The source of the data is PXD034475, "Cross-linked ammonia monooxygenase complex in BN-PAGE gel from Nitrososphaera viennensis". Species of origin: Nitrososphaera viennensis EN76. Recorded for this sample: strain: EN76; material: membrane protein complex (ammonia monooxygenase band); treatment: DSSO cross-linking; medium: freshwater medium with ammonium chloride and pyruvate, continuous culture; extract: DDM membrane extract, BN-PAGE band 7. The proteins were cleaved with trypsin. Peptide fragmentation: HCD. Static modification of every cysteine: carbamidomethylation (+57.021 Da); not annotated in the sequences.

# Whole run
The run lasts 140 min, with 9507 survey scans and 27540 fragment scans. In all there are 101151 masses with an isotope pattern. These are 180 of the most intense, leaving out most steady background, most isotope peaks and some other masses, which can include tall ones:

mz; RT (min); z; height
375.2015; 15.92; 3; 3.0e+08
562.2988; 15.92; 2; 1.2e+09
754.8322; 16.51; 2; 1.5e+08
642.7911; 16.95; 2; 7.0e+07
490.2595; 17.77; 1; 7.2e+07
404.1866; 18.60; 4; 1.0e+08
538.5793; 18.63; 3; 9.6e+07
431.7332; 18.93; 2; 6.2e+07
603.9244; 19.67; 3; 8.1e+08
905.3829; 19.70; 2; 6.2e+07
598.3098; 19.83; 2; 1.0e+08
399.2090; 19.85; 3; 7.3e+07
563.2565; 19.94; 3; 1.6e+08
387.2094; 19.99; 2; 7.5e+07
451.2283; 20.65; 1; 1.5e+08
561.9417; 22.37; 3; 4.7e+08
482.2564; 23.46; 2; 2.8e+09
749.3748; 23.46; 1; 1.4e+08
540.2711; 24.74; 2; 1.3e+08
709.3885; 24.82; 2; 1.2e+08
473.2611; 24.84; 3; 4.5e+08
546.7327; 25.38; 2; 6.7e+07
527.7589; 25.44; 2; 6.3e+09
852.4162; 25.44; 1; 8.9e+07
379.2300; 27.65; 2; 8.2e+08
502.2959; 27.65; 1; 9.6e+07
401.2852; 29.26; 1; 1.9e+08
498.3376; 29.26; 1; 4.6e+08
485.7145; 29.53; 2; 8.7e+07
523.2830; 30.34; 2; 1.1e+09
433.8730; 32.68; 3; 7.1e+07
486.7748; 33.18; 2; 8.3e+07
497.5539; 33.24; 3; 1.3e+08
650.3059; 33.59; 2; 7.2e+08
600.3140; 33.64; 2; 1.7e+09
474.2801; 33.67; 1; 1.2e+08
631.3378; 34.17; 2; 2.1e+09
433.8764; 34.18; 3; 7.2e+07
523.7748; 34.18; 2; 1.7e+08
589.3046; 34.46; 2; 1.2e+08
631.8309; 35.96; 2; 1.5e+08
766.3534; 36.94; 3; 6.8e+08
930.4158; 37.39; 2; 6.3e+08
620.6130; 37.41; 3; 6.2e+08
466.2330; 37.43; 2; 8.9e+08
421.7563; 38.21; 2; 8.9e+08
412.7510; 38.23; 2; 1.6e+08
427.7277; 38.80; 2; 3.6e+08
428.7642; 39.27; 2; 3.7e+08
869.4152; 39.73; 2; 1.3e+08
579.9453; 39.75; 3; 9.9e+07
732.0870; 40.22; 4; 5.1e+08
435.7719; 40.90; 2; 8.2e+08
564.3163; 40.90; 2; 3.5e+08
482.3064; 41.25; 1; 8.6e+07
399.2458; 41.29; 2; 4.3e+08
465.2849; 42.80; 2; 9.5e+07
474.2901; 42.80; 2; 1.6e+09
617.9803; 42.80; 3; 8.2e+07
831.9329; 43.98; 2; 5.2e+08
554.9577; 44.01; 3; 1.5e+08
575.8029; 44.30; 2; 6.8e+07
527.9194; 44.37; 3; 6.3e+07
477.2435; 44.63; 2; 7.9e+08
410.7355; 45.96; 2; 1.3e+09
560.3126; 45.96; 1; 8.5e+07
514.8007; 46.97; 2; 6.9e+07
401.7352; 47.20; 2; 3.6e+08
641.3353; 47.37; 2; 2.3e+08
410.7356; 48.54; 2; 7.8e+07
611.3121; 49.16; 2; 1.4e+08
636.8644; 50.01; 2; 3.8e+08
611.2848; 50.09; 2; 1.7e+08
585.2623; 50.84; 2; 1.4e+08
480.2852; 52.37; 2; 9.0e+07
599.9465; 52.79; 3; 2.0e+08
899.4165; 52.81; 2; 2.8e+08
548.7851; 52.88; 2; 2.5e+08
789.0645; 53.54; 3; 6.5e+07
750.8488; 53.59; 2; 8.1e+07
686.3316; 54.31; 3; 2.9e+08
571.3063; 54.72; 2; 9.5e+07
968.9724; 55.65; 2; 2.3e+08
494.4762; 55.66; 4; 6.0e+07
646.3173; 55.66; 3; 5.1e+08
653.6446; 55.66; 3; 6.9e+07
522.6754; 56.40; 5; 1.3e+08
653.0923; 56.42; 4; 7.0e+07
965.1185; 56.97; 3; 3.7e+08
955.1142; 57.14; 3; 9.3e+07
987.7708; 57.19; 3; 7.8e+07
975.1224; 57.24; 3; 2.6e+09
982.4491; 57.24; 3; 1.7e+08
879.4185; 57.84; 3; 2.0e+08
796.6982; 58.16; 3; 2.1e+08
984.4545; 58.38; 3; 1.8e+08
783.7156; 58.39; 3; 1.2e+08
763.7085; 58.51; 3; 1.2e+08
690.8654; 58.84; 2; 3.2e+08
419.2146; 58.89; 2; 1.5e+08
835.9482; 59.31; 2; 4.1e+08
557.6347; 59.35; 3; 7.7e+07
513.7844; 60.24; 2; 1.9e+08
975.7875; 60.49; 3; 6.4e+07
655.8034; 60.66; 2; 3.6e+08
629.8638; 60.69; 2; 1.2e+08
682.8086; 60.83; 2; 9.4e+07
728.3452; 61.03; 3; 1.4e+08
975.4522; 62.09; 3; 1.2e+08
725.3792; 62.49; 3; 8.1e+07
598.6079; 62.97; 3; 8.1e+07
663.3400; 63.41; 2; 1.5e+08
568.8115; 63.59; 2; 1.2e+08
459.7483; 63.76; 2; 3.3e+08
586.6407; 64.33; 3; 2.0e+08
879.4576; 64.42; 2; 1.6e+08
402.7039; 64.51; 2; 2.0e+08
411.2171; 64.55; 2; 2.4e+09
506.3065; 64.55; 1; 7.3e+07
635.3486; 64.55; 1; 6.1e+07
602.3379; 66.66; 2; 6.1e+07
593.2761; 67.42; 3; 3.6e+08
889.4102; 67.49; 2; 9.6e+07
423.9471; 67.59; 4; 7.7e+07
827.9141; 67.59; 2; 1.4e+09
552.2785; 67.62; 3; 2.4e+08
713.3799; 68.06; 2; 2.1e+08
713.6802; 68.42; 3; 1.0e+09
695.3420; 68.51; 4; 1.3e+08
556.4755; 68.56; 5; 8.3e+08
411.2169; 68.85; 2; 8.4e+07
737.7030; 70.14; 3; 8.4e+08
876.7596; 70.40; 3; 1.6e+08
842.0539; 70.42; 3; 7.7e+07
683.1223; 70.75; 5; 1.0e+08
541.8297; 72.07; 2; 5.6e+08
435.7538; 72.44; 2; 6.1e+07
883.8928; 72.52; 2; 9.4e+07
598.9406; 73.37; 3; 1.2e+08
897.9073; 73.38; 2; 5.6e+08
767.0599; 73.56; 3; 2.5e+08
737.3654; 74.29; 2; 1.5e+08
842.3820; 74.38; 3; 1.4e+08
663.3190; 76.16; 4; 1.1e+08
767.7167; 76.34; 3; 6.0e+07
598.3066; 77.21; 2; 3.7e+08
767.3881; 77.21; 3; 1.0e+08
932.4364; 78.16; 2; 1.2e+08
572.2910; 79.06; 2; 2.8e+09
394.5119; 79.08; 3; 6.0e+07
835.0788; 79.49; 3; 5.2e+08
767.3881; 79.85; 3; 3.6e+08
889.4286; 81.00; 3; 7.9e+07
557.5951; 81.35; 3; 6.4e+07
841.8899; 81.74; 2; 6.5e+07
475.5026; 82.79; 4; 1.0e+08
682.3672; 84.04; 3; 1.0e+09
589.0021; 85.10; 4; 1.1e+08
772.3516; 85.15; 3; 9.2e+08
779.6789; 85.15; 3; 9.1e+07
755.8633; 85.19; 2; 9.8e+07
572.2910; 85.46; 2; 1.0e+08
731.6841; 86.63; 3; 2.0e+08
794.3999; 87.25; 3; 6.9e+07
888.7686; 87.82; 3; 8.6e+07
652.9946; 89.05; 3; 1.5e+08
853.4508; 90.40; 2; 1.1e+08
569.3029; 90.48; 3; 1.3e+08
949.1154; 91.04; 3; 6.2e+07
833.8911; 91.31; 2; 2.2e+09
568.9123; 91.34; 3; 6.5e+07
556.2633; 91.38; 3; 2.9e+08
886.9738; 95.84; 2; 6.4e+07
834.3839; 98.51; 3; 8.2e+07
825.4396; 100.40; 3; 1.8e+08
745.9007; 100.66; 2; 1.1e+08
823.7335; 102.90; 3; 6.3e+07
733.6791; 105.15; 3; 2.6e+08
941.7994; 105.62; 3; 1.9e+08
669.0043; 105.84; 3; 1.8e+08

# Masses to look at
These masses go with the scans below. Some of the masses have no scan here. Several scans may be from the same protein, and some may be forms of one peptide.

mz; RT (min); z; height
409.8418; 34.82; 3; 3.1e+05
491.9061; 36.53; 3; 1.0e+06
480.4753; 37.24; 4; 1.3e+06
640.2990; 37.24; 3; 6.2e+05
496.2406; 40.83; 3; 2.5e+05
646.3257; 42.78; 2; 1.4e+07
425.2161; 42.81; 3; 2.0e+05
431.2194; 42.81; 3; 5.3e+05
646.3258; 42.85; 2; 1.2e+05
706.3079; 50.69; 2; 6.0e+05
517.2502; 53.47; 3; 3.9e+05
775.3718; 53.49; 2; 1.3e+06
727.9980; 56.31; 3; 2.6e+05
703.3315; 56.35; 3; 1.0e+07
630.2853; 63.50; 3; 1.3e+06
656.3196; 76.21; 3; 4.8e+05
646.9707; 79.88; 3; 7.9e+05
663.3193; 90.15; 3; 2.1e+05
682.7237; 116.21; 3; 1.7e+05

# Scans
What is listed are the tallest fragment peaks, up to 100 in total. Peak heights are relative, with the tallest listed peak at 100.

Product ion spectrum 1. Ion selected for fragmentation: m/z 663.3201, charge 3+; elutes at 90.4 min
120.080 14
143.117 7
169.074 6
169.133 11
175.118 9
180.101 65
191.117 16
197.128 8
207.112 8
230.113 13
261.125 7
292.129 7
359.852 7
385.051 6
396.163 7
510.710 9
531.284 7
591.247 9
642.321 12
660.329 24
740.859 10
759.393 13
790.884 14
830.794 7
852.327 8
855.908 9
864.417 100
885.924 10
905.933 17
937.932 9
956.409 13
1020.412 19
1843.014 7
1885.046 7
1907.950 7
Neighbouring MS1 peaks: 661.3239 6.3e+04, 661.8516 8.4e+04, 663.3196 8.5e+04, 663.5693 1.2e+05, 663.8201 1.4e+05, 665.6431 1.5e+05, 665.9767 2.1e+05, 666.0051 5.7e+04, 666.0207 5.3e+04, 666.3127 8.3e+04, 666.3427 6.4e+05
Peak assignments: no ion series assigned
Putative peptide: no reliable match

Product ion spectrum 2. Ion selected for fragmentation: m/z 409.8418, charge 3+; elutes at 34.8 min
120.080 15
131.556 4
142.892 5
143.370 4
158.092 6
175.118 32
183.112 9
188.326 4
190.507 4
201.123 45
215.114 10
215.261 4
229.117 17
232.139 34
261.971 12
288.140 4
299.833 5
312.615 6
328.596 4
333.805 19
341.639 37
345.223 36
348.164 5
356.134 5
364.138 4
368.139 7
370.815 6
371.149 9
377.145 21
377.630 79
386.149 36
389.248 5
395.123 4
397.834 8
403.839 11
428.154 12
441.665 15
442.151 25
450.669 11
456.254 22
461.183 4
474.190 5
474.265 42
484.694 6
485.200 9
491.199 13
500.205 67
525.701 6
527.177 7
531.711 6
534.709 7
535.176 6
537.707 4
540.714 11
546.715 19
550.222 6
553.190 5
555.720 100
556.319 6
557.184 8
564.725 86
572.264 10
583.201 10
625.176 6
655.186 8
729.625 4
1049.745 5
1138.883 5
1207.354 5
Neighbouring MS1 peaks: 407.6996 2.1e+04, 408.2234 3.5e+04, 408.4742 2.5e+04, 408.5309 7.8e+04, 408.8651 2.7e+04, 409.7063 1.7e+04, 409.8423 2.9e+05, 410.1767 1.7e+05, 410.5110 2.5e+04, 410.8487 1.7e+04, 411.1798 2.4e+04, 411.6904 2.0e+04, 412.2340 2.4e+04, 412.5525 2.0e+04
Peak assignments: 175.118 [y1 +R], 232.139 [y2 +G], 345.223 [y3 +I], 474.265 [y4 +E], 386.149 [y7^2 +SGD[Cation:Ca]], 450.669 [y8^2 +E], 500.205 [y9^2 +V], 333.805 [y9^3], 564.725 [y10^2 +E], 229.117 [b2 +VE], 158.092 [y1-NH3], 215.114 [y2-NH3], 456.254 [y4-H2O], 377.145 [y7-H2O^2], 441.665 [y8-H2O^2], 491.199 [y9-H2O^2], 555.720 [y10-H2O^2], 201.123 [a2], 403.839 [p-H2O^3]
Putative peptide: VEVESGDEIGR, carrying a calcium ion in place of two protons (+37.947 Da) at an undetermined site, good, 90%

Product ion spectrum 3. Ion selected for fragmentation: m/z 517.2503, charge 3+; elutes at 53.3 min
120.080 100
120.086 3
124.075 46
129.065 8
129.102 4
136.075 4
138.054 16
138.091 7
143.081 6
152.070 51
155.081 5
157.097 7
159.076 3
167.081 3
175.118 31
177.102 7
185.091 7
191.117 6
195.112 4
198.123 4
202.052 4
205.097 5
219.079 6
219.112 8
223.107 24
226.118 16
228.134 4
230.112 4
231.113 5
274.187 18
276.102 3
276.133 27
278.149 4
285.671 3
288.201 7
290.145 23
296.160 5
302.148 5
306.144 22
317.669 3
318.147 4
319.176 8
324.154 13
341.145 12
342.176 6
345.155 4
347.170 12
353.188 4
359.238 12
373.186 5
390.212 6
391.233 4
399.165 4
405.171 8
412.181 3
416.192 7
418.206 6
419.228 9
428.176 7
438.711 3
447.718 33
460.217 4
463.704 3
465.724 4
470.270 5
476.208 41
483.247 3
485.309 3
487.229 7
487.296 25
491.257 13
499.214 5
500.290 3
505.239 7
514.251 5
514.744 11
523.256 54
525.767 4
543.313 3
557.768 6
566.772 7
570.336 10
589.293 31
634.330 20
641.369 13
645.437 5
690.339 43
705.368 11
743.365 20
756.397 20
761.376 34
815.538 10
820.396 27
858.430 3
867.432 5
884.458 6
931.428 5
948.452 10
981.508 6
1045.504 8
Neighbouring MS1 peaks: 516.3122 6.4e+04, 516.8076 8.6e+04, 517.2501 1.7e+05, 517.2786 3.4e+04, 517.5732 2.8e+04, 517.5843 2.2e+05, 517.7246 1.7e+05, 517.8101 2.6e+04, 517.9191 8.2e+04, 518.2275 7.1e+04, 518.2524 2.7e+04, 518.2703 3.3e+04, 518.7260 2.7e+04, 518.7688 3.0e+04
Peak assignments: 175.118 [y1 +R], 288.201 [y2 +L], 359.238 [y3 +A], 487.296 [y4 +Q], 634.330 [y5 +M[Oxidation]], 317.669 [y5^2], 705.368 [y6 +A], 353.188 [y6^2], 820.396 [y7 +D], 948.452 [y8 +Q], 1045.504 [y9 +P], 523.256 [y9^2], 566.772 [y10^2 +S], 129.065 [b2 +AG], 276.133 [b3 +F], 347.170 [b4 +A], 418.206 [b5 +A], 505.239 [b6 +S], 470.270 [y4-NH3], 570.336 [y5-CH4SO], 285.671 [y5-CH4SO^2], 641.369 [y6-CH4SO], 756.397 [y7-CH4SO], 884.458 [y8-CH4SO], 931.428 [y8-NH3], 465.724 [y8-H2O^2], 981.508 [y9-CH4SO], 491.257 [y9-CH4SO^2], 514.251 [y9-H2O^2], 514.744 [y9-NH3^2], 557.768 [y10-H2O^2], 487.229 [b6-H2O], 319.176 [a4], 390.212 [a5], 230.112 [AAS internal], 341.145 [PQD internal], 412.181 [PQDA internal], 428.176 [SPQD internal], 460.217 [M[Oxidation]QAL internal], 120.080 [immonium F]
Putative peptide: AGFAASPQDAM[Oxidation]QALR, firm, 99%

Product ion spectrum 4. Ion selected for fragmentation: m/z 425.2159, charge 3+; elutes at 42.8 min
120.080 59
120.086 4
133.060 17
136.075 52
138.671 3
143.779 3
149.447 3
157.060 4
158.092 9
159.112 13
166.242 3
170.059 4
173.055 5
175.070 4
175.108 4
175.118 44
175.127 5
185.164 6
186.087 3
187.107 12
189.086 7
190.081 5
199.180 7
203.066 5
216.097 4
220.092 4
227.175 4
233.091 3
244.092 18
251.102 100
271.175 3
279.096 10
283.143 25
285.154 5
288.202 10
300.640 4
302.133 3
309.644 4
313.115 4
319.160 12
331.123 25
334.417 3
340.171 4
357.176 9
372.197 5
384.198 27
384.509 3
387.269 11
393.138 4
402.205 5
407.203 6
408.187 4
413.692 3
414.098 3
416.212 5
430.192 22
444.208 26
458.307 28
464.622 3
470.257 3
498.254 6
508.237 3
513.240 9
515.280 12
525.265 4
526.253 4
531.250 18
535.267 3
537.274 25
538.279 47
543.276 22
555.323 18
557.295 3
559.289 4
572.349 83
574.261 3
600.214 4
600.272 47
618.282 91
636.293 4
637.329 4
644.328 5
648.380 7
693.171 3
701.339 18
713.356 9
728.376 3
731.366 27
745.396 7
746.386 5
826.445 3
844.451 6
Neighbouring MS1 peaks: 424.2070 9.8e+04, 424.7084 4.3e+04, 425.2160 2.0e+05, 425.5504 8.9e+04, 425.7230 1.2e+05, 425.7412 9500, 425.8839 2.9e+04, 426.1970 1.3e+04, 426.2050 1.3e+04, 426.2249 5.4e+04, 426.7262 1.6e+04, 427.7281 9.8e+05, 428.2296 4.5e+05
Peak assignments: 175.118 [y1 +R], 158.092 [y3^2 +T[Dehydrated]G], 402.205 [y4 +S], 531.250 [y5 +E], 618.282 [y6 +S], 309.644 [y6^2], 731.366 [y7 +I], 844.451 [y8 +L], 187.107 [b2 +VS], 302.133 [b3 +D], 430.192 [b4 +Q], 543.276 [b5 +L], 384.198 [y4-H2O], 513.240 [y5-H2O], 600.272 [y6-H2O], 300.640 [y6-H2O^2], 713.356 [y7-H2O], 826.445 [y8-H2O], 535.267 [y10-H2O^2], 525.265 [b5-H2O], 526.253 [b5-NH3], 159.112 [a2], 515.280 [a5], 313.115 [SDQ-H2O internal], 331.123 [SDQ internal], 357.176 [DQL internal], 444.208 [SDQL internal], 470.257 [DQLI internal]
Putative peptide: VSDQLISEST[Dehydrated]GR, tentative, 45%; or VSDQLISES[Dehydrated]TGR, tentative, 40%; or none of these, speculative, 15%

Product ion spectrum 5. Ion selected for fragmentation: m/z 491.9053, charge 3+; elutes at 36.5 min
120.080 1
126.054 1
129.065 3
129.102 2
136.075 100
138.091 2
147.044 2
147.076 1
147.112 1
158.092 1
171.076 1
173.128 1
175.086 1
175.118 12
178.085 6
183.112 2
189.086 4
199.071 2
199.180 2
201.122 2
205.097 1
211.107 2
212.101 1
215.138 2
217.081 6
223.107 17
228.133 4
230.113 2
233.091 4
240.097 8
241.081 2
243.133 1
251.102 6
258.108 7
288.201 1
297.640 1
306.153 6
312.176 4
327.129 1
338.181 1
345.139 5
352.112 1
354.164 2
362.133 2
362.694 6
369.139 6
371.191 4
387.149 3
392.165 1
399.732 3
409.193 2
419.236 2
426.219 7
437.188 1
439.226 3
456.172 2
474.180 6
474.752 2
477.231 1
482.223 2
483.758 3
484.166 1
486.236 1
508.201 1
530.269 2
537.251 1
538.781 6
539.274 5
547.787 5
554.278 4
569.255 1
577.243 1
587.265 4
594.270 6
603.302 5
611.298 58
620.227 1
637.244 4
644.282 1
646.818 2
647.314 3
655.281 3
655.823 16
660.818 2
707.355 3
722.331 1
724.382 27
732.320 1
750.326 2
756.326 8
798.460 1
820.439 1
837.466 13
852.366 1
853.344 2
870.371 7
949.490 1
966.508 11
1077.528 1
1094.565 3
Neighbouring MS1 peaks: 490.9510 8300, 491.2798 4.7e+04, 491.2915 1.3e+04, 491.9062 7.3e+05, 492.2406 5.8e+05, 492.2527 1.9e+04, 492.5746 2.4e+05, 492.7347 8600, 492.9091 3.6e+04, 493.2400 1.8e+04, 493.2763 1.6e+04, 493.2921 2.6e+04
Peak assignments: 175.118 [y1 +R], 312.176 [y2 +H], 426.219 [y3 +N], 554.278 [y4 +Q], 611.298 [y5 +G], 306.153 [y5^2], 724.382 [y6 +I], 362.694 [y6^2], 837.466 [y7 +L], 419.236 [y7^2], 966.508 [y8 +E], 483.758 [y8^2], 1094.565 [y9 +Q], 547.787 [y9^2], 655.823 [y11^2 +SE], 251.102 [b2 +YS], 508.201 [b4 +EQ], 637.244 [b5 +E], 750.326 [b6 +L], 158.092 [y1-NH3], 409.193 [y3-NH3], 205.097 [y3-NH3^2], 537.251 [y4-NH3], 594.270 [y5-NH3], 297.640 [y5-NH3^2], 707.355 [y6-NH3], 820.439 [y7-NH3], 949.490 [y8-NH3], 474.752 [y8-H2O^2], 538.781 [y9-H2O^2], 539.274 [y9-NH3^2], 603.302 [y10-H2O^2], 646.818 [y11-H2O^2], 647.314 [y11-NH3^2], 233.091 [b2-H2O], 362.133 [b3-H2O], 732.320 [b6-H2O], 223.107 [a2], 722.331 [a6], 189.086 [SE-CO internal], 199.071 [SE-H2O internal], 215.138 [EL-CO internal], 217.081 [SE internal], 230.113 [EQ-CO internal], 240.097 [EQ-H2O internal], 243.133 [EL internal], 258.108 [EQ internal], 327.129 [SEQ-H2O internal], 345.139 [SEQ internal], 369.139 [EQE-H2O internal], 371.191 [QEL internal], 387.149 [EQE internal], 437.188 [GQNH internal], 474.180 [SEQE internal], 136.075 [immonium Y]
Putative peptide: YSEQELIGQNHR, firm, 99%

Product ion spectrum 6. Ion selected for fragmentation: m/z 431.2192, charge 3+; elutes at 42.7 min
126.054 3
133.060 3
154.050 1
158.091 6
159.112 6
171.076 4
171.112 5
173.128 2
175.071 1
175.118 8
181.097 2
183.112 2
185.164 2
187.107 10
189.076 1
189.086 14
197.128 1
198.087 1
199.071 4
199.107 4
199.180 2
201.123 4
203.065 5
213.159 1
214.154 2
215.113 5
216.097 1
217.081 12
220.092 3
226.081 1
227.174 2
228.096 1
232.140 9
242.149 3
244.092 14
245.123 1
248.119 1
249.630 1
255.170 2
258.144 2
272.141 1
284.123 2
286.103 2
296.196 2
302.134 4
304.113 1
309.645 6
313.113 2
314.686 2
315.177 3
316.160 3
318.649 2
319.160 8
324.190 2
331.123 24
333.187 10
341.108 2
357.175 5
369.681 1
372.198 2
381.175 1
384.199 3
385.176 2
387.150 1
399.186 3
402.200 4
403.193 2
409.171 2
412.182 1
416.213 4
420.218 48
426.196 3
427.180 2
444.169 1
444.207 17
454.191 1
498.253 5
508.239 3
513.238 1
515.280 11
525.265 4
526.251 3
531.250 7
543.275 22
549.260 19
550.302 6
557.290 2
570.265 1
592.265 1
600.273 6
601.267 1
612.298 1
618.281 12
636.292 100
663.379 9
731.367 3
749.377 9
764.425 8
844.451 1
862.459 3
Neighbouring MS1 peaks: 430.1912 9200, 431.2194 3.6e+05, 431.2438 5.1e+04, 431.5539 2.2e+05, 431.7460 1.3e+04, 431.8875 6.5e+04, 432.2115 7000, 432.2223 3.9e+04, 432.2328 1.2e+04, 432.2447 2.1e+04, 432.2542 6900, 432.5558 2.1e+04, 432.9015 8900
Peak assignments: 175.118 [y1 +R], 232.140 [y2 +G], 333.187 [y3 +T], 420.218 [y4 +S], 549.260 [y5 +E], 636.292 [y6 +S], 318.649 [y6^2], 749.377 [y7 +I], 862.459 [y8 +L], 187.107 [b2 +VS], 302.134 [b3 +D], 543.275 [b5 +QL], 158.091 [y1-NH3], 215.113 [y2-NH3], 315.177 [y3-H2O], 316.160 [y3-NH3], 403.193 [y4-NH3], 531.250 [y5-H2O], 618.281 [y6-H2O], 309.645 [y6-H2O^2], 731.367 [y7-H2O], 844.451 [y8-H2O], 284.123 [b3-H2O], 412.182 [b4-H2O], 525.265 [b5-H2O], 526.251 [b5-NH3], 159.112 [a2], 515.280 [a5], 171.076 [ST-H2O internal], 173.128 [IS-CO internal], 175.071 [SD-CO internal], 183.112 [IS-H2O internal], 189.086 [ST internal], 199.071 [SE-H2O internal], 199.180 [LI-CO internal], 201.123 [IS internal], 203.065 [SD internal], 214.154 [QL-CO internal], 216.097 [DQ-CO internal], 217.081 [SE internal], 227.174 [LI internal], 242.149 [QL internal], 244.092 [DQ internal], 286.103 [SES-H2O internal], 304.113 [SES internal], 313.113 [SDQ-H2O internal], 331.123 [SDQ internal], 357.175 [DQL internal], 444.207 [SDQL internal]
Putative peptide: VSDQLISESTGR, firm, 99%

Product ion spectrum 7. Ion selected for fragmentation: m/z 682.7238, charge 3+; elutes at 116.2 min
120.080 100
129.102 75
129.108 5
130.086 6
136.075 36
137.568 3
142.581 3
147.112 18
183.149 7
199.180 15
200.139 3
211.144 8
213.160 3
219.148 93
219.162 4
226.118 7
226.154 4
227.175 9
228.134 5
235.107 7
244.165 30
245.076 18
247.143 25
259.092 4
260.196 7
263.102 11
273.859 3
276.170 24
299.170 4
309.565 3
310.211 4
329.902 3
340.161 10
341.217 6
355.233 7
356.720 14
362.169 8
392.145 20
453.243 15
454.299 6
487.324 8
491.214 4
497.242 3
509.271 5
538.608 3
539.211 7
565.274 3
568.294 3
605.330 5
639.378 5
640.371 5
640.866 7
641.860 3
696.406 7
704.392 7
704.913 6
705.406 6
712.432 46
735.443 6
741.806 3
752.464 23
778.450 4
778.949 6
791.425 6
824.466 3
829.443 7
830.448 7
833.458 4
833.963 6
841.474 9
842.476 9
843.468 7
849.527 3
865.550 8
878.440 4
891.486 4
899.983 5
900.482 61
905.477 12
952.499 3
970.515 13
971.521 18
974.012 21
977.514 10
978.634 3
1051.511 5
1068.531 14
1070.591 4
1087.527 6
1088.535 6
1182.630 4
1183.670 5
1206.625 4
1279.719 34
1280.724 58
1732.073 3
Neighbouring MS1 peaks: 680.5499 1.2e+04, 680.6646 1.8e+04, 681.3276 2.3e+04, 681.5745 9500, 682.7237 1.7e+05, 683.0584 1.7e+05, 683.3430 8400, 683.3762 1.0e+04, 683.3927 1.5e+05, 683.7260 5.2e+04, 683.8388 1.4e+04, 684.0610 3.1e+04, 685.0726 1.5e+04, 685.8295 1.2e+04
Peak assignments: 147.112 [y1 +K], 244.165 [y2 +P], 605.330 [y5 +DFV], 704.392 [y6 +V], 791.425 [y7 +S], 905.477 [y8 +N], 453.243 [y8^2], 1068.531 [y9 +Y], 227.175 [b2 +II], 355.233 [b3 +Q], 454.299 [b4 +V], 752.464 [b7 +LNA], 865.550 [b8 +L], 978.634 [b9 +L], 129.102 [y1-H2O], 130.086 [y1-NH3], 226.154 [y2-H2O], 1051.511 [y9-NH3], 735.443 [b7-NH3], 199.180 [a2], 299.170 [LNA internal], 341.217 [IQV internal], 120.080 [immonium F], 136.075 [immonium Y]
Putative peptide: IIQVLNALLYNSVDFVPK, firm, 99%
Likely also present: VFDEFKPLVEEPQNLIK (3+, m/z 682.37): 247.143 [b2], 260.196 [y2], 362.169 [b3], 487.324 [y4], 491.214 [b4], 712.432 [y6], 841.474 [y7], 970.515 [y8], 1279.719 [y11]

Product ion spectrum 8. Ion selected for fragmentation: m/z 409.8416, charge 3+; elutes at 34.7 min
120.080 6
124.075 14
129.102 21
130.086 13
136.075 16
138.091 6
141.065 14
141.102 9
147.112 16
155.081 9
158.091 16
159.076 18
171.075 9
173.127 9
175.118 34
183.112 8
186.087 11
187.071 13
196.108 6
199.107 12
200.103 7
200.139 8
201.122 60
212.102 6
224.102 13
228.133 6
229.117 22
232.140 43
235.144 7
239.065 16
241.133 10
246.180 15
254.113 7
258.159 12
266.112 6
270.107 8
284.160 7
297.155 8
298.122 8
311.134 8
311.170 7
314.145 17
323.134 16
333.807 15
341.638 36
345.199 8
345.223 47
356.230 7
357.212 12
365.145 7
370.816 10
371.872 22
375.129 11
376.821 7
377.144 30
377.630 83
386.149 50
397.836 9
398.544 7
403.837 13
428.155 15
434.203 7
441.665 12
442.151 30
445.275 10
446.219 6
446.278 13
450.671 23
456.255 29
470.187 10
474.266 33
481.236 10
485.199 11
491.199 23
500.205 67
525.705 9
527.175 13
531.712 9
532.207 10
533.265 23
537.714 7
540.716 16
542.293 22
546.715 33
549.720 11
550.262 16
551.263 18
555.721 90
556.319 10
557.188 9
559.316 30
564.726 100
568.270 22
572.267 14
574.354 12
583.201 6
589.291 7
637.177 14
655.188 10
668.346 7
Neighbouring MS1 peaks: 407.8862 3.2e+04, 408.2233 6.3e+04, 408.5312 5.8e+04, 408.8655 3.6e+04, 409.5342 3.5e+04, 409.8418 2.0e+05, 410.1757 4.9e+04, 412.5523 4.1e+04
The same precursor as scan 2 and at about the same time. The peaks in common include scan 2's y2, y3, y4, y7^2, y8^2, y9^2, y9^3 and y10^2.
Peak assignments: 175.118 [y1 +R], 232.140 [y2 +G], 345.223 [y3 +I], 474.266 [y4 +E], 386.149 [y7^2 +SGD[Cation:Ca]], 450.671 [y8^2 +E], 500.205 [y9^2 +V], 333.807 [y9^3], 564.726 [y10^2 +E], 376.821 [y10^3], 229.117 [b2 +VE], 158.091 [y1-NH3], 456.255 [y4-H2O], 377.144 [y7-H2O^2], 441.665 [y8-H2O^2], 491.199 [y9-H2O^2], 555.721 [y10-H2O^2], 201.122 [a2], 403.837 [p-H2O^3]
Putative peptide: VEVESGDEIGR with a calcium ion in place of two protons (+37.947 Da) (unlocalised), good, 90%

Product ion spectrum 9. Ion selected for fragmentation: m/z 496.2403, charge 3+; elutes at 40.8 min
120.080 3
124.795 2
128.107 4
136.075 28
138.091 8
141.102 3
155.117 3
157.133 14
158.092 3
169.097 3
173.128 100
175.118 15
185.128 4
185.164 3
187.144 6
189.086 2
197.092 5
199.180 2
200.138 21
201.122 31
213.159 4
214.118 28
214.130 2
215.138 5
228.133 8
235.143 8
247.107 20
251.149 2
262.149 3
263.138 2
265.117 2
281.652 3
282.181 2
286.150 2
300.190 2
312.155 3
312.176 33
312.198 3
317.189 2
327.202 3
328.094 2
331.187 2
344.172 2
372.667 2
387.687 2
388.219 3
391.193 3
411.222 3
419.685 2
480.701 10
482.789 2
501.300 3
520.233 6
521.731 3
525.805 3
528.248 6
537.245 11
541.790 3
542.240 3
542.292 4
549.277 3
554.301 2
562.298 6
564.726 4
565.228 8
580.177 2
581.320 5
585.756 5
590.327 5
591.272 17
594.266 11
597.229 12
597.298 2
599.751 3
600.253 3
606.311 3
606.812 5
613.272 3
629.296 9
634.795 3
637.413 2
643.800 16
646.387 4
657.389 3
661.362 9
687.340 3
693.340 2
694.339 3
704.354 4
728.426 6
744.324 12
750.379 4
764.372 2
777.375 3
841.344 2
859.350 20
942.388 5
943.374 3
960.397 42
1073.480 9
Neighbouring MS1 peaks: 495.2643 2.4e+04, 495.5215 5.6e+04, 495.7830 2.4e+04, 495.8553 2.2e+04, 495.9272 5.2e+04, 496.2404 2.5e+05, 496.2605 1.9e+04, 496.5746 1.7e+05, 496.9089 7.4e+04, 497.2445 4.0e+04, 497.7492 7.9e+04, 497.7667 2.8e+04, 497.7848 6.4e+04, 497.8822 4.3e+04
Peak assignments: 175.118 [y1 +R], 312.176 [y2 +H], 528.248 [y4 +TD], 629.296 [y5 +T], 744.324 [y6 +D], 372.667 [y6^2], 859.350 [y7 +D], 960.397 [y8 +T], 480.701 [y8^2], 1073.480 [y9 +I], 537.245 [y9^2], 594.266 [y10^2 +N], 643.800 [y11^2 +V], 201.122 [b2 +SI], 300.190 [b3 +V], 158.092 [y1-NH3], 841.344 [y7-H2O], 942.388 [y8-H2O], 943.374 [y8-NH3], 585.756 [y10-NH3^2], 634.795 [y11-H2O^2], 282.181 [b3-H2O], 173.128 [a2], 185.164 [IV-CO internal], 187.144 [IT-CO internal], 200.138 [NI-CO internal], 213.159 [IV internal], 214.118 [VN internal], 215.138 [IT internal], 228.133 [NI internal], 327.202 [IVN internal]
Putative peptide: SIVNITDDTTDHR, firm, 99%

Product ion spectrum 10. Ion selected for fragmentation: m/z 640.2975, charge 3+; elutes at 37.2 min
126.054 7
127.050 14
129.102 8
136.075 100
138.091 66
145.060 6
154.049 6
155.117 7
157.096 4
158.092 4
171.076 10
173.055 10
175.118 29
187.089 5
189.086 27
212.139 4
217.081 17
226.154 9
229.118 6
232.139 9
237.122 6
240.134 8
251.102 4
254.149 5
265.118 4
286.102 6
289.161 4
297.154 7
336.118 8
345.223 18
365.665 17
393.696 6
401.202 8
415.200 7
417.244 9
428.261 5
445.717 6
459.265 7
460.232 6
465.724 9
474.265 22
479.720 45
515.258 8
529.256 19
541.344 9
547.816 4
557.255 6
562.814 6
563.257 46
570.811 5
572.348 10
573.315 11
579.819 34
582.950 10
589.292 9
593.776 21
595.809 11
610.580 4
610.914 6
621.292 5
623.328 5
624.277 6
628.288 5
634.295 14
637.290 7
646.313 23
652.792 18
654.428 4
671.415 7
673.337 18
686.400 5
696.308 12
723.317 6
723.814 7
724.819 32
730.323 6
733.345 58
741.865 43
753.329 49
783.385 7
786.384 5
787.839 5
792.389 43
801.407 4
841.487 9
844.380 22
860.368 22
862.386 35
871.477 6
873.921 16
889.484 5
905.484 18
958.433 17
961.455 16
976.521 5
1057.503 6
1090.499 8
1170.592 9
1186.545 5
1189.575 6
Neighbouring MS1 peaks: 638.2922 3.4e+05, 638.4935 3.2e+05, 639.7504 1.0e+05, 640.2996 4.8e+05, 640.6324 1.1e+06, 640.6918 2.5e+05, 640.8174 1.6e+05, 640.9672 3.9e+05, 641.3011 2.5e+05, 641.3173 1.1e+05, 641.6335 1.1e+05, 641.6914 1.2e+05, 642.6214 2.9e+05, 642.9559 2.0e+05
Against scan 2, the neutral mass is about 691.37 Da heavier. Shared peaks include that scan's y1, y2, y3 and y4.
Peak assignments: 175.118 [y1 +R], 232.139 [y2 +G], 345.223 [y3 +I], 474.265 [y4 +E], 589.292 [y5 +D], 646.313 [y6 +G], 733.345 [y7 +S], 862.386 [y8 +E], 961.455 [y9 +V], 1090.499 [y10 +E], 1189.575 [y11 +V], 673.337 [y12^2 +R], 741.865 [y13^2 +H], 792.389 [y14^2 +T], 873.921 [y15^2 +Y], 582.950 [y15^3], 621.292 [y16^3 +D], 173.055 [b2 +GD], 336.118 [b3 +Y], 730.323 [b6 +THR], 365.665 [b6^2], 415.200 [b7^2 +V], 958.433 [b8 +E], 479.720 [b8^2], 1057.503 [b9 +V], 529.256 [b9^2], 1186.545 [b10 +E], 593.776 [b10^2], 637.290 [b11^2 +S], 723.317 [b13^2 +GD], 787.839 [b14^2 +E], 844.380 [b15^2 +I], 158.092 [y1-NH3], 783.385 [y14-H2O^2], 628.288 [b11-H2O^2], 145.060 [a2], 634.295 [p-H2O^3], 189.086 [ES-CO internal], 217.081 [ES internal], 229.118 [VE internal], 237.122 [YT-CO internal], 265.118 [YT internal], 136.075 [immonium Y], 723.814 [b13^2 isotope]
Putative peptide: GDYTHRVEVESGDEIGR, firm, 99%

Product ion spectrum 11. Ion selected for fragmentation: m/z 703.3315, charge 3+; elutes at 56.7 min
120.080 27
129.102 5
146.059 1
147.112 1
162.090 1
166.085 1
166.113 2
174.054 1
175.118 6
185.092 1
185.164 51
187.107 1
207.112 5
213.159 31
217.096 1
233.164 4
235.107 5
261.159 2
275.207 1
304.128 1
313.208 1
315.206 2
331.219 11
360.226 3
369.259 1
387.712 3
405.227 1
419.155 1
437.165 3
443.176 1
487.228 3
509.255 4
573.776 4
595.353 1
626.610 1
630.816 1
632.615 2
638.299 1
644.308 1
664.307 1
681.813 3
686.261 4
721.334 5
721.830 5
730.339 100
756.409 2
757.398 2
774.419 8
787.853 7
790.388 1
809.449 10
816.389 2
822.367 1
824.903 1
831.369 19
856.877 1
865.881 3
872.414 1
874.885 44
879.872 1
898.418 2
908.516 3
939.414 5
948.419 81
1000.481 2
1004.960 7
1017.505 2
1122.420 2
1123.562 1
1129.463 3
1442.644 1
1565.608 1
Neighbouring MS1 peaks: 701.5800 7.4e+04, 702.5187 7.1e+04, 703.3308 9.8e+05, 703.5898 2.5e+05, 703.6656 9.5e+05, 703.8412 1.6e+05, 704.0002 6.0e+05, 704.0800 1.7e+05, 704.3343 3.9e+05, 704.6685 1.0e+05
Peak assignments: 175.118 [y1 +R], 331.219 [y2 +R], 166.113 [y2^2], 774.419 [y6], 387.712 [y6^2], 1017.505 [y9 +GAD], 509.255 [y9^2], 573.776 [y10^2 +E], 638.299 [y11^2 +E], 681.813 [y12^2 +S], 730.339 [y13^2 +P], 787.853 [y14^2 +D], 831.369 [y15^2 +S], 874.885 [y16^2 +S], 948.419 [y17^2 +F], 632.615 [y17^3], 1004.960 [y18^2 +L], 213.159 [b2 +VL], 360.226 [b3 +F], 313.208 [y2-H2O], 644.308 [y5-NH3], 756.409 [y6-H2O], 757.398 [y6-NH3], 872.414 [y7-NH3], 1000.481 [y9-NH3], 1442.644 [y13-NH3], 721.334 [y13-H2O^2], 721.830 [y13-NH3^2], 822.367 [y15-H2O^2], 865.881 [y16-H2O^2], 939.414 [y17-H2O^2], 185.164 [a2], 185.092 [PS internal], 207.112 [FS-CO internal], 217.096 [FS-H2O internal], 233.164 [LF-CO internal], 235.107 [FS internal], 261.159 [LF internal], 437.165 [FSSD internal], 443.176 [PSEE internal], 120.080 [immonium F]
Putative peptide: VLFSSDPSEEGADLSQDRR, firm, 99%

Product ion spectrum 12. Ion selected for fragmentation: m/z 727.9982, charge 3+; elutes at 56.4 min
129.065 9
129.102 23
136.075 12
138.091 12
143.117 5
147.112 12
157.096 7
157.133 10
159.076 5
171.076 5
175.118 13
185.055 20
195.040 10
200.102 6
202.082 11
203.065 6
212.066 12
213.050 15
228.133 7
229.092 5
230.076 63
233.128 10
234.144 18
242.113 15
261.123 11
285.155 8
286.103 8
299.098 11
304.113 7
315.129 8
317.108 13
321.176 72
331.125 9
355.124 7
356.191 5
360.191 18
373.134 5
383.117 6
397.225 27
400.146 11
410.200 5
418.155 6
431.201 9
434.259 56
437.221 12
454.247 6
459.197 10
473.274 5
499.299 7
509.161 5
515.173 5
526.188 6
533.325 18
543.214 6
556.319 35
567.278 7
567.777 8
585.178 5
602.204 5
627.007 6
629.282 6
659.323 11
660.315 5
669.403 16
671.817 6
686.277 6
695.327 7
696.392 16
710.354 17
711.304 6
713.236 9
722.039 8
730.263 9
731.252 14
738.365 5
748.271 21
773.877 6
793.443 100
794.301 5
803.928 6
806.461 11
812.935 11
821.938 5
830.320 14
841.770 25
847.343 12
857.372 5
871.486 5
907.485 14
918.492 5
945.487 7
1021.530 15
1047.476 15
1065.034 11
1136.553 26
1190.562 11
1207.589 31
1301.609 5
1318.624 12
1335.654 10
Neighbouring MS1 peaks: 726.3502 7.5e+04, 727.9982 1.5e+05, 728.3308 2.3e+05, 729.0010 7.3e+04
Peak assignments: 147.112 [y1 +K], 234.144 [y2 +S], 321.176 [y3 +S], 434.259 [y4 +I], 533.325 [y5 +V], 696.392 [y6 +Y], 793.443 [y7 +P], 397.225 [y7^2], 907.485 [y8 +N], 454.247 [y8^2], 1021.530 [y9 +N], 1136.553 [y10 +D], 1207.589 [y11 +A], 1335.654 [y12 +Q], 230.076 [b2 +DN], 317.108 [b3 +S], 418.155 [b4 +T], 748.271 [b8], 847.343 [b9 +V], 129.102 [y1-H2O], 1190.562 [y11-NH3], 1318.624 [y12-NH3], 659.323 [y12-H2O^2], 212.066 [b2-H2O], 213.050 [b2-NH3], 299.098 [b3-H2O], 400.146 [b4-H2O], 515.173 [b5-H2O], 602.204 [b6-H2O], 730.263 [b8-H2O], 731.252 [b8-NH3], 830.320 [b9-NH3], 202.082 [a2], 129.065 [AG internal], 157.096 [GV internal], 159.076 [SA internal], 185.055 [DS-H2O internal], 200.102 [QA internal], 203.065 [DS internal], 228.133 [VQ internal], 229.092 [NN internal], 233.128 [PY-CO internal], 261.123 [PY internal], 285.155 [GVQ internal], 286.103 [STD-H2O internal], 304.113 [STD internal], 315.129 [QAD internal], 331.125 [DSAG internal], 356.191 [AGVQ internal], 360.191 [PYV internal], 473.274 [PYVI internal], 136.075 [immonium Y]
Putative peptide: DNSTDSAGVQADNNPYVISSK, firm, 99%

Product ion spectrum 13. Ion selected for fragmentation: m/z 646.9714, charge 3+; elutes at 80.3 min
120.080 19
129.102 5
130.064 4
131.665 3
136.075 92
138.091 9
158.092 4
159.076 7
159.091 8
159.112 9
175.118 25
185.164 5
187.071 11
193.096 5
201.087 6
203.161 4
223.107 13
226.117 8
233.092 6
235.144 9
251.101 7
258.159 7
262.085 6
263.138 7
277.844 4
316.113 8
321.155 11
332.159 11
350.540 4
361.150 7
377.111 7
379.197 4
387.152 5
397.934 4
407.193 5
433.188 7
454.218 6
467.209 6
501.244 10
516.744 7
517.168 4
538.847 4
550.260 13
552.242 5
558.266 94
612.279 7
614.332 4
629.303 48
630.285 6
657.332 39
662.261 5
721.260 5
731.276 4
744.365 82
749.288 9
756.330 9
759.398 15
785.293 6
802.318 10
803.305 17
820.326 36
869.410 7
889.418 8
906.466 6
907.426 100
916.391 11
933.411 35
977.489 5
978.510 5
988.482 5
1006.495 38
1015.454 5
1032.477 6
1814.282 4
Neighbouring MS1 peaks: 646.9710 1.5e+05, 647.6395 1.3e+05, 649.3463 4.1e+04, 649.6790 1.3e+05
Peak assignments: 175.118 [y1 +R], 501.244 [y3 +YY], 558.266 [y4 +G], 657.332 [y5 +V], 744.365 [y6 +S], 907.426 [y7 +Y], 454.218 [y7^2], 1006.495 [y8 +V], 433.188 [b3 +WVM[Oxidation]], 662.261 [b5 +ND], 749.288 [b6 +S], 820.326 [b7 +A], 933.411 [b8 +I], 1032.477 [b9 +V], 158.092 [y1-NH3], 321.155 [y2-NH3], 889.418 [y7-H2O], 988.482 [y8-H2O], 731.276 [b6-H2O], 756.330 [b7-CH4SO], 802.318 [b7-H2O], 803.305 [b7-NH3], 869.410 [b8-CH4SO], 916.391 [b8-NH3], 1015.454 [b9-NH3], 258.159 [a2], 159.076 [SA internal], 223.107 [YS-CO internal], 233.092 [YS-H2O internal], 235.144 [VY-CO internal], 251.101 [YS internal], 262.085 [M[Oxidation]N internal], 263.138 [VY internal], 361.150 [VM[Oxidation]N internal], 377.111 [M[Oxidation]ND internal], 407.193 [YSVG internal], 136.075 [immonium Y], 159.091 [immonium W]
Putative peptide: WVM[Oxidation]NDSAIVYSVGYYR, firm, 99%

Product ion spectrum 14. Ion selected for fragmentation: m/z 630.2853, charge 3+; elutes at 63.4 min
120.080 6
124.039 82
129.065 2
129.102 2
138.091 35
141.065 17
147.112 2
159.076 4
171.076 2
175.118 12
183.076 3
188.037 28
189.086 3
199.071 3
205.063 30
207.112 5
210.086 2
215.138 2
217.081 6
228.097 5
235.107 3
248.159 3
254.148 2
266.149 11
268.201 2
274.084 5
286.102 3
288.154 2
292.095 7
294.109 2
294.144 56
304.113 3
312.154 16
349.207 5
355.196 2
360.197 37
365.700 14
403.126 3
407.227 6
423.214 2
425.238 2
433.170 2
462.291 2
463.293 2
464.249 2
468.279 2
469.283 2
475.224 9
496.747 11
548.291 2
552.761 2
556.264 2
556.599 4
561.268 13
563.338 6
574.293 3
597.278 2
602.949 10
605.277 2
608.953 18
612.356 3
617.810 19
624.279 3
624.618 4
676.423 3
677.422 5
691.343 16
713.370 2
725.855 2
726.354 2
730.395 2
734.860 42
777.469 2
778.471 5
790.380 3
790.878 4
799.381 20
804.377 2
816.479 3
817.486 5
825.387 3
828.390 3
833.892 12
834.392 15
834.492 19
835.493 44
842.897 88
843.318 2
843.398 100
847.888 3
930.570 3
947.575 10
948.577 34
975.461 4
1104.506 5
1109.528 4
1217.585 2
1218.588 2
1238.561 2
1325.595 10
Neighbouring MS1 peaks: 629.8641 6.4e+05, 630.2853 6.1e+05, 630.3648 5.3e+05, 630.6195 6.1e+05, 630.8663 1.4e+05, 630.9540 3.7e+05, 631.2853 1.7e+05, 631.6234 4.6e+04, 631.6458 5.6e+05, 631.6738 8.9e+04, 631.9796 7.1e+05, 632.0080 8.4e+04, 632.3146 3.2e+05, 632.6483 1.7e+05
Peak assignments: 175.118 [y1 +R], 360.197 [y3 +GQ], 475.224 [y4 +N[Deamidated]], 574.293 [y5 +V], 730.395 [y6 +R], 365.700 [y6^2], 423.214 [y7^2 +D], 496.747 [y8^2 +F], 561.268 [y9^2 +E], 617.810 [y10^2 +L], 691.343 [y11^2 +F], 734.860 [y12^2 +S], 799.381 [y13^2 +E], 842.897 [y14^2 +S], 205.063 [b2 +GM[Oxidation]], 292.095 [b3 +S], 713.370 [y6-NH3], 828.390 [y7-NH3], 975.461 [y8-NH3], 1104.506 [y9-NH3], 1217.585 [y10-NH3], 725.855 [y12-H2O^2], 726.354 [y12-NH3^2], 790.380 [y13-H2O^2], 833.892 [y14-H2O^2], 141.065 [b2-CH4SO], 228.097 [b3-CH4SO], 274.084 [b3-H2O], 403.126 [b4-H2O], 608.953 [p-CH4SO^3], 624.279 [p-H2O^3], 286.102 [SES-H2O internal], 304.113 [SES internal], 120.080 [immonium F], 624.618 [p-H2O^3 isotope], 790.878 [y13-H2O^2 isotope], 834.392 [y14-H2O^2 isotope], 843.398 [y14^2 isotope], 1218.588 [y10-NH3 isotope]
Putative peptide: GM[Oxidation]SESFLEFDRVN[Deamidated]GQR, firm, 99%

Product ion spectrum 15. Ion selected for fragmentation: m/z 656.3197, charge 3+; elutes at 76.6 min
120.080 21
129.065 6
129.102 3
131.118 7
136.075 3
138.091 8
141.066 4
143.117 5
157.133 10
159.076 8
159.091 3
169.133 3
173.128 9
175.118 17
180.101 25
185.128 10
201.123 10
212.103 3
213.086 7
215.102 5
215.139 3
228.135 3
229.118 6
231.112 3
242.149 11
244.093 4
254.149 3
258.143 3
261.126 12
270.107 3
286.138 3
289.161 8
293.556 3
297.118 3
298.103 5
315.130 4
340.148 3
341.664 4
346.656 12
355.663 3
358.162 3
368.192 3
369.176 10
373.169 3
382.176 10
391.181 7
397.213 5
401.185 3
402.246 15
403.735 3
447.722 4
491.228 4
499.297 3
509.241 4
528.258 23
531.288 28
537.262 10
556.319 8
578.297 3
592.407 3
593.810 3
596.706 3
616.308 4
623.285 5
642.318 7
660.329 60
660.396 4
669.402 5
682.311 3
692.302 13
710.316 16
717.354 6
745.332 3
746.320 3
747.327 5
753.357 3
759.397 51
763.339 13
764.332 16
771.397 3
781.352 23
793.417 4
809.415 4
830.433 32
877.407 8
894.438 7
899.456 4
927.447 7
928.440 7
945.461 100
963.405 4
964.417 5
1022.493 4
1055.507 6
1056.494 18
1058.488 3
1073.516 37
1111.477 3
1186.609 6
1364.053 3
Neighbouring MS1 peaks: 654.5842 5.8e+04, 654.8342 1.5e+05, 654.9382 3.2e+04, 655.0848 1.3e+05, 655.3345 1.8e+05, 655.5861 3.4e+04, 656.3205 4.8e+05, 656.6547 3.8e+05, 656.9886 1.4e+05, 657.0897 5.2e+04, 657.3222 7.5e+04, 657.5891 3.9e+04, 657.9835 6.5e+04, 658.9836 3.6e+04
Peak assignments: 175.118 [y1 +R], 289.161 [y2 +N], 402.246 [y3 +L], 531.288 [y4 +E], 660.329 [y5 +E], 759.397 [y6 +V], 830.433 [y7 +A], 945.461 [y8 +N[Deamidated]], 1073.516 [y9 +Q], 537.262 [y9^2], 1186.609 [y10 +L], 593.810 [y10^2], 261.126 [b2 +LM[Oxidation]], 509.241 [b4 +FT], 623.285 [b5 +N], 710.316 [b6 +S], 781.352 [b7 +A], 894.438 [b8 +L], 1022.493 [b9 +Q], 642.318 [y5-H2O], 928.440 [y8-NH3], 1055.507 [y9-H2O], 1056.494 [y9-NH3], 528.258 [y9-H2O^2], 491.228 [b4-H2O], 692.302 [b6-H2O], 717.354 [b7-CH4SO], 763.339 [b7-H2O], 764.332 [b7-NH3], 877.407 [b8-NH3], 753.357 [a7], 141.066 [SA-H2O internal], 157.133 [AL-CO internal], 159.076 [SA internal], 185.128 [AL internal], 201.123 [VE-CO internal], 228.135 [LN internal], 229.118 [VE internal], 242.149 [LQ internal], 244.093 [QN[Deamidated] internal], 286.138 [N[Deamidated]AV internal], 315.130 [QN[Deamidated]A internal], 340.148 [VEE-H2O internal], 358.162 [VEE internal], 120.080 [immonium F]
Putative peptide: LM[Oxidation]FTNSALQN[Deamidated]AVEELNR, firm, 99%

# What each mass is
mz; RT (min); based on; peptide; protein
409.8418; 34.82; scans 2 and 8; VEVESGDEIGR + a calcium ion in place of two protons (+37.947 Da) (site open); histidine kinase (A0A060HK76)
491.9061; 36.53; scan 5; YSEQELIGQNHR; histidine kinase (A0A060HK76)
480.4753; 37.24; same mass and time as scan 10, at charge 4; GDYTHRVEVESGDEIGR; histidine kinase (A0A060HK76)
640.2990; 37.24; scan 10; GDYTHRVEVESGDEIGR; histidine kinase (A0A060HK76)
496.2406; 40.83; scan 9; SIVNITDDTTDHR; Uncharacterized protein (A0A060HKG3)
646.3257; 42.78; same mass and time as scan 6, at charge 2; VSDQLISESTGR; histidine kinase (A0A060HK76)
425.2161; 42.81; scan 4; VSDQLISEST[Dehydrated]GR (site uncertain); histidine kinase (A0A060HK76)
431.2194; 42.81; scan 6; VSDQLISESTGR; histidine kinase (A0A060HK76)
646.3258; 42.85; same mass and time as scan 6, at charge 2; VSDQLISESTGR; histidine kinase (A0A060HK76)
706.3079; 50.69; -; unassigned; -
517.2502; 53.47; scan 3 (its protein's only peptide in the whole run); AGFAASPQDAM[Oxidation]QALR; Putative pre-mRNA processing ribonucleoprotein, snoRNA-binding domain (A0A060HHE1) (rests on one peptide)
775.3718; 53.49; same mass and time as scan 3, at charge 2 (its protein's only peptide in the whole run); AGFAASPQDAM[Oxidation]QALR; Putative pre-mRNA processing ribonucleoprotein, snoRNA-binding domain (A0A060HHE1) (rests on one peptide)
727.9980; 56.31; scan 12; DNSTDSAGVQADNNPYVISSK; Uncharacterized protein (A0A060HKG3)
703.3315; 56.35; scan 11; VLFSSDPSEEGADLSQDRR; histidine kinase (A0A060HK76)
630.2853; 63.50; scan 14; GM[Oxidation]SESFLEFDRVN[Deamidated]GQR; histidine kinase (A0A060HK76)
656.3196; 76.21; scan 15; LM[Oxidation]FTNSALQN[Deamidated]AVEELNR; histidine kinase (A0A060HK76)
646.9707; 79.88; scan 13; WVM[Oxidation]NDSAIVYSVGYYR; Uncharacterized protein (A0A060HKG3)
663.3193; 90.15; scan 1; unassigned; -
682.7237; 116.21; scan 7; IIQVLNALLYNSVDFVPK; histidine kinase (A0A060HK76)

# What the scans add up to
- Scans 2, 4, 5, 6, 7, 8, 10, 11, 14 and 15: 8 peptides of histidine kinase (NVIE_026350, A0A060HK76). These scans cover residues 44-55, 72-88, 134-152, 156-171, 344-360, 425-436 and 664-681 of its 786 residues.
- Scans 9, 12 and 13: 3 peptides of Uncharacterized protein (NVIE_015150, A0A060HKG3). These scans cover residues 256-276, 290-305 and 510-522 of its 570 residues.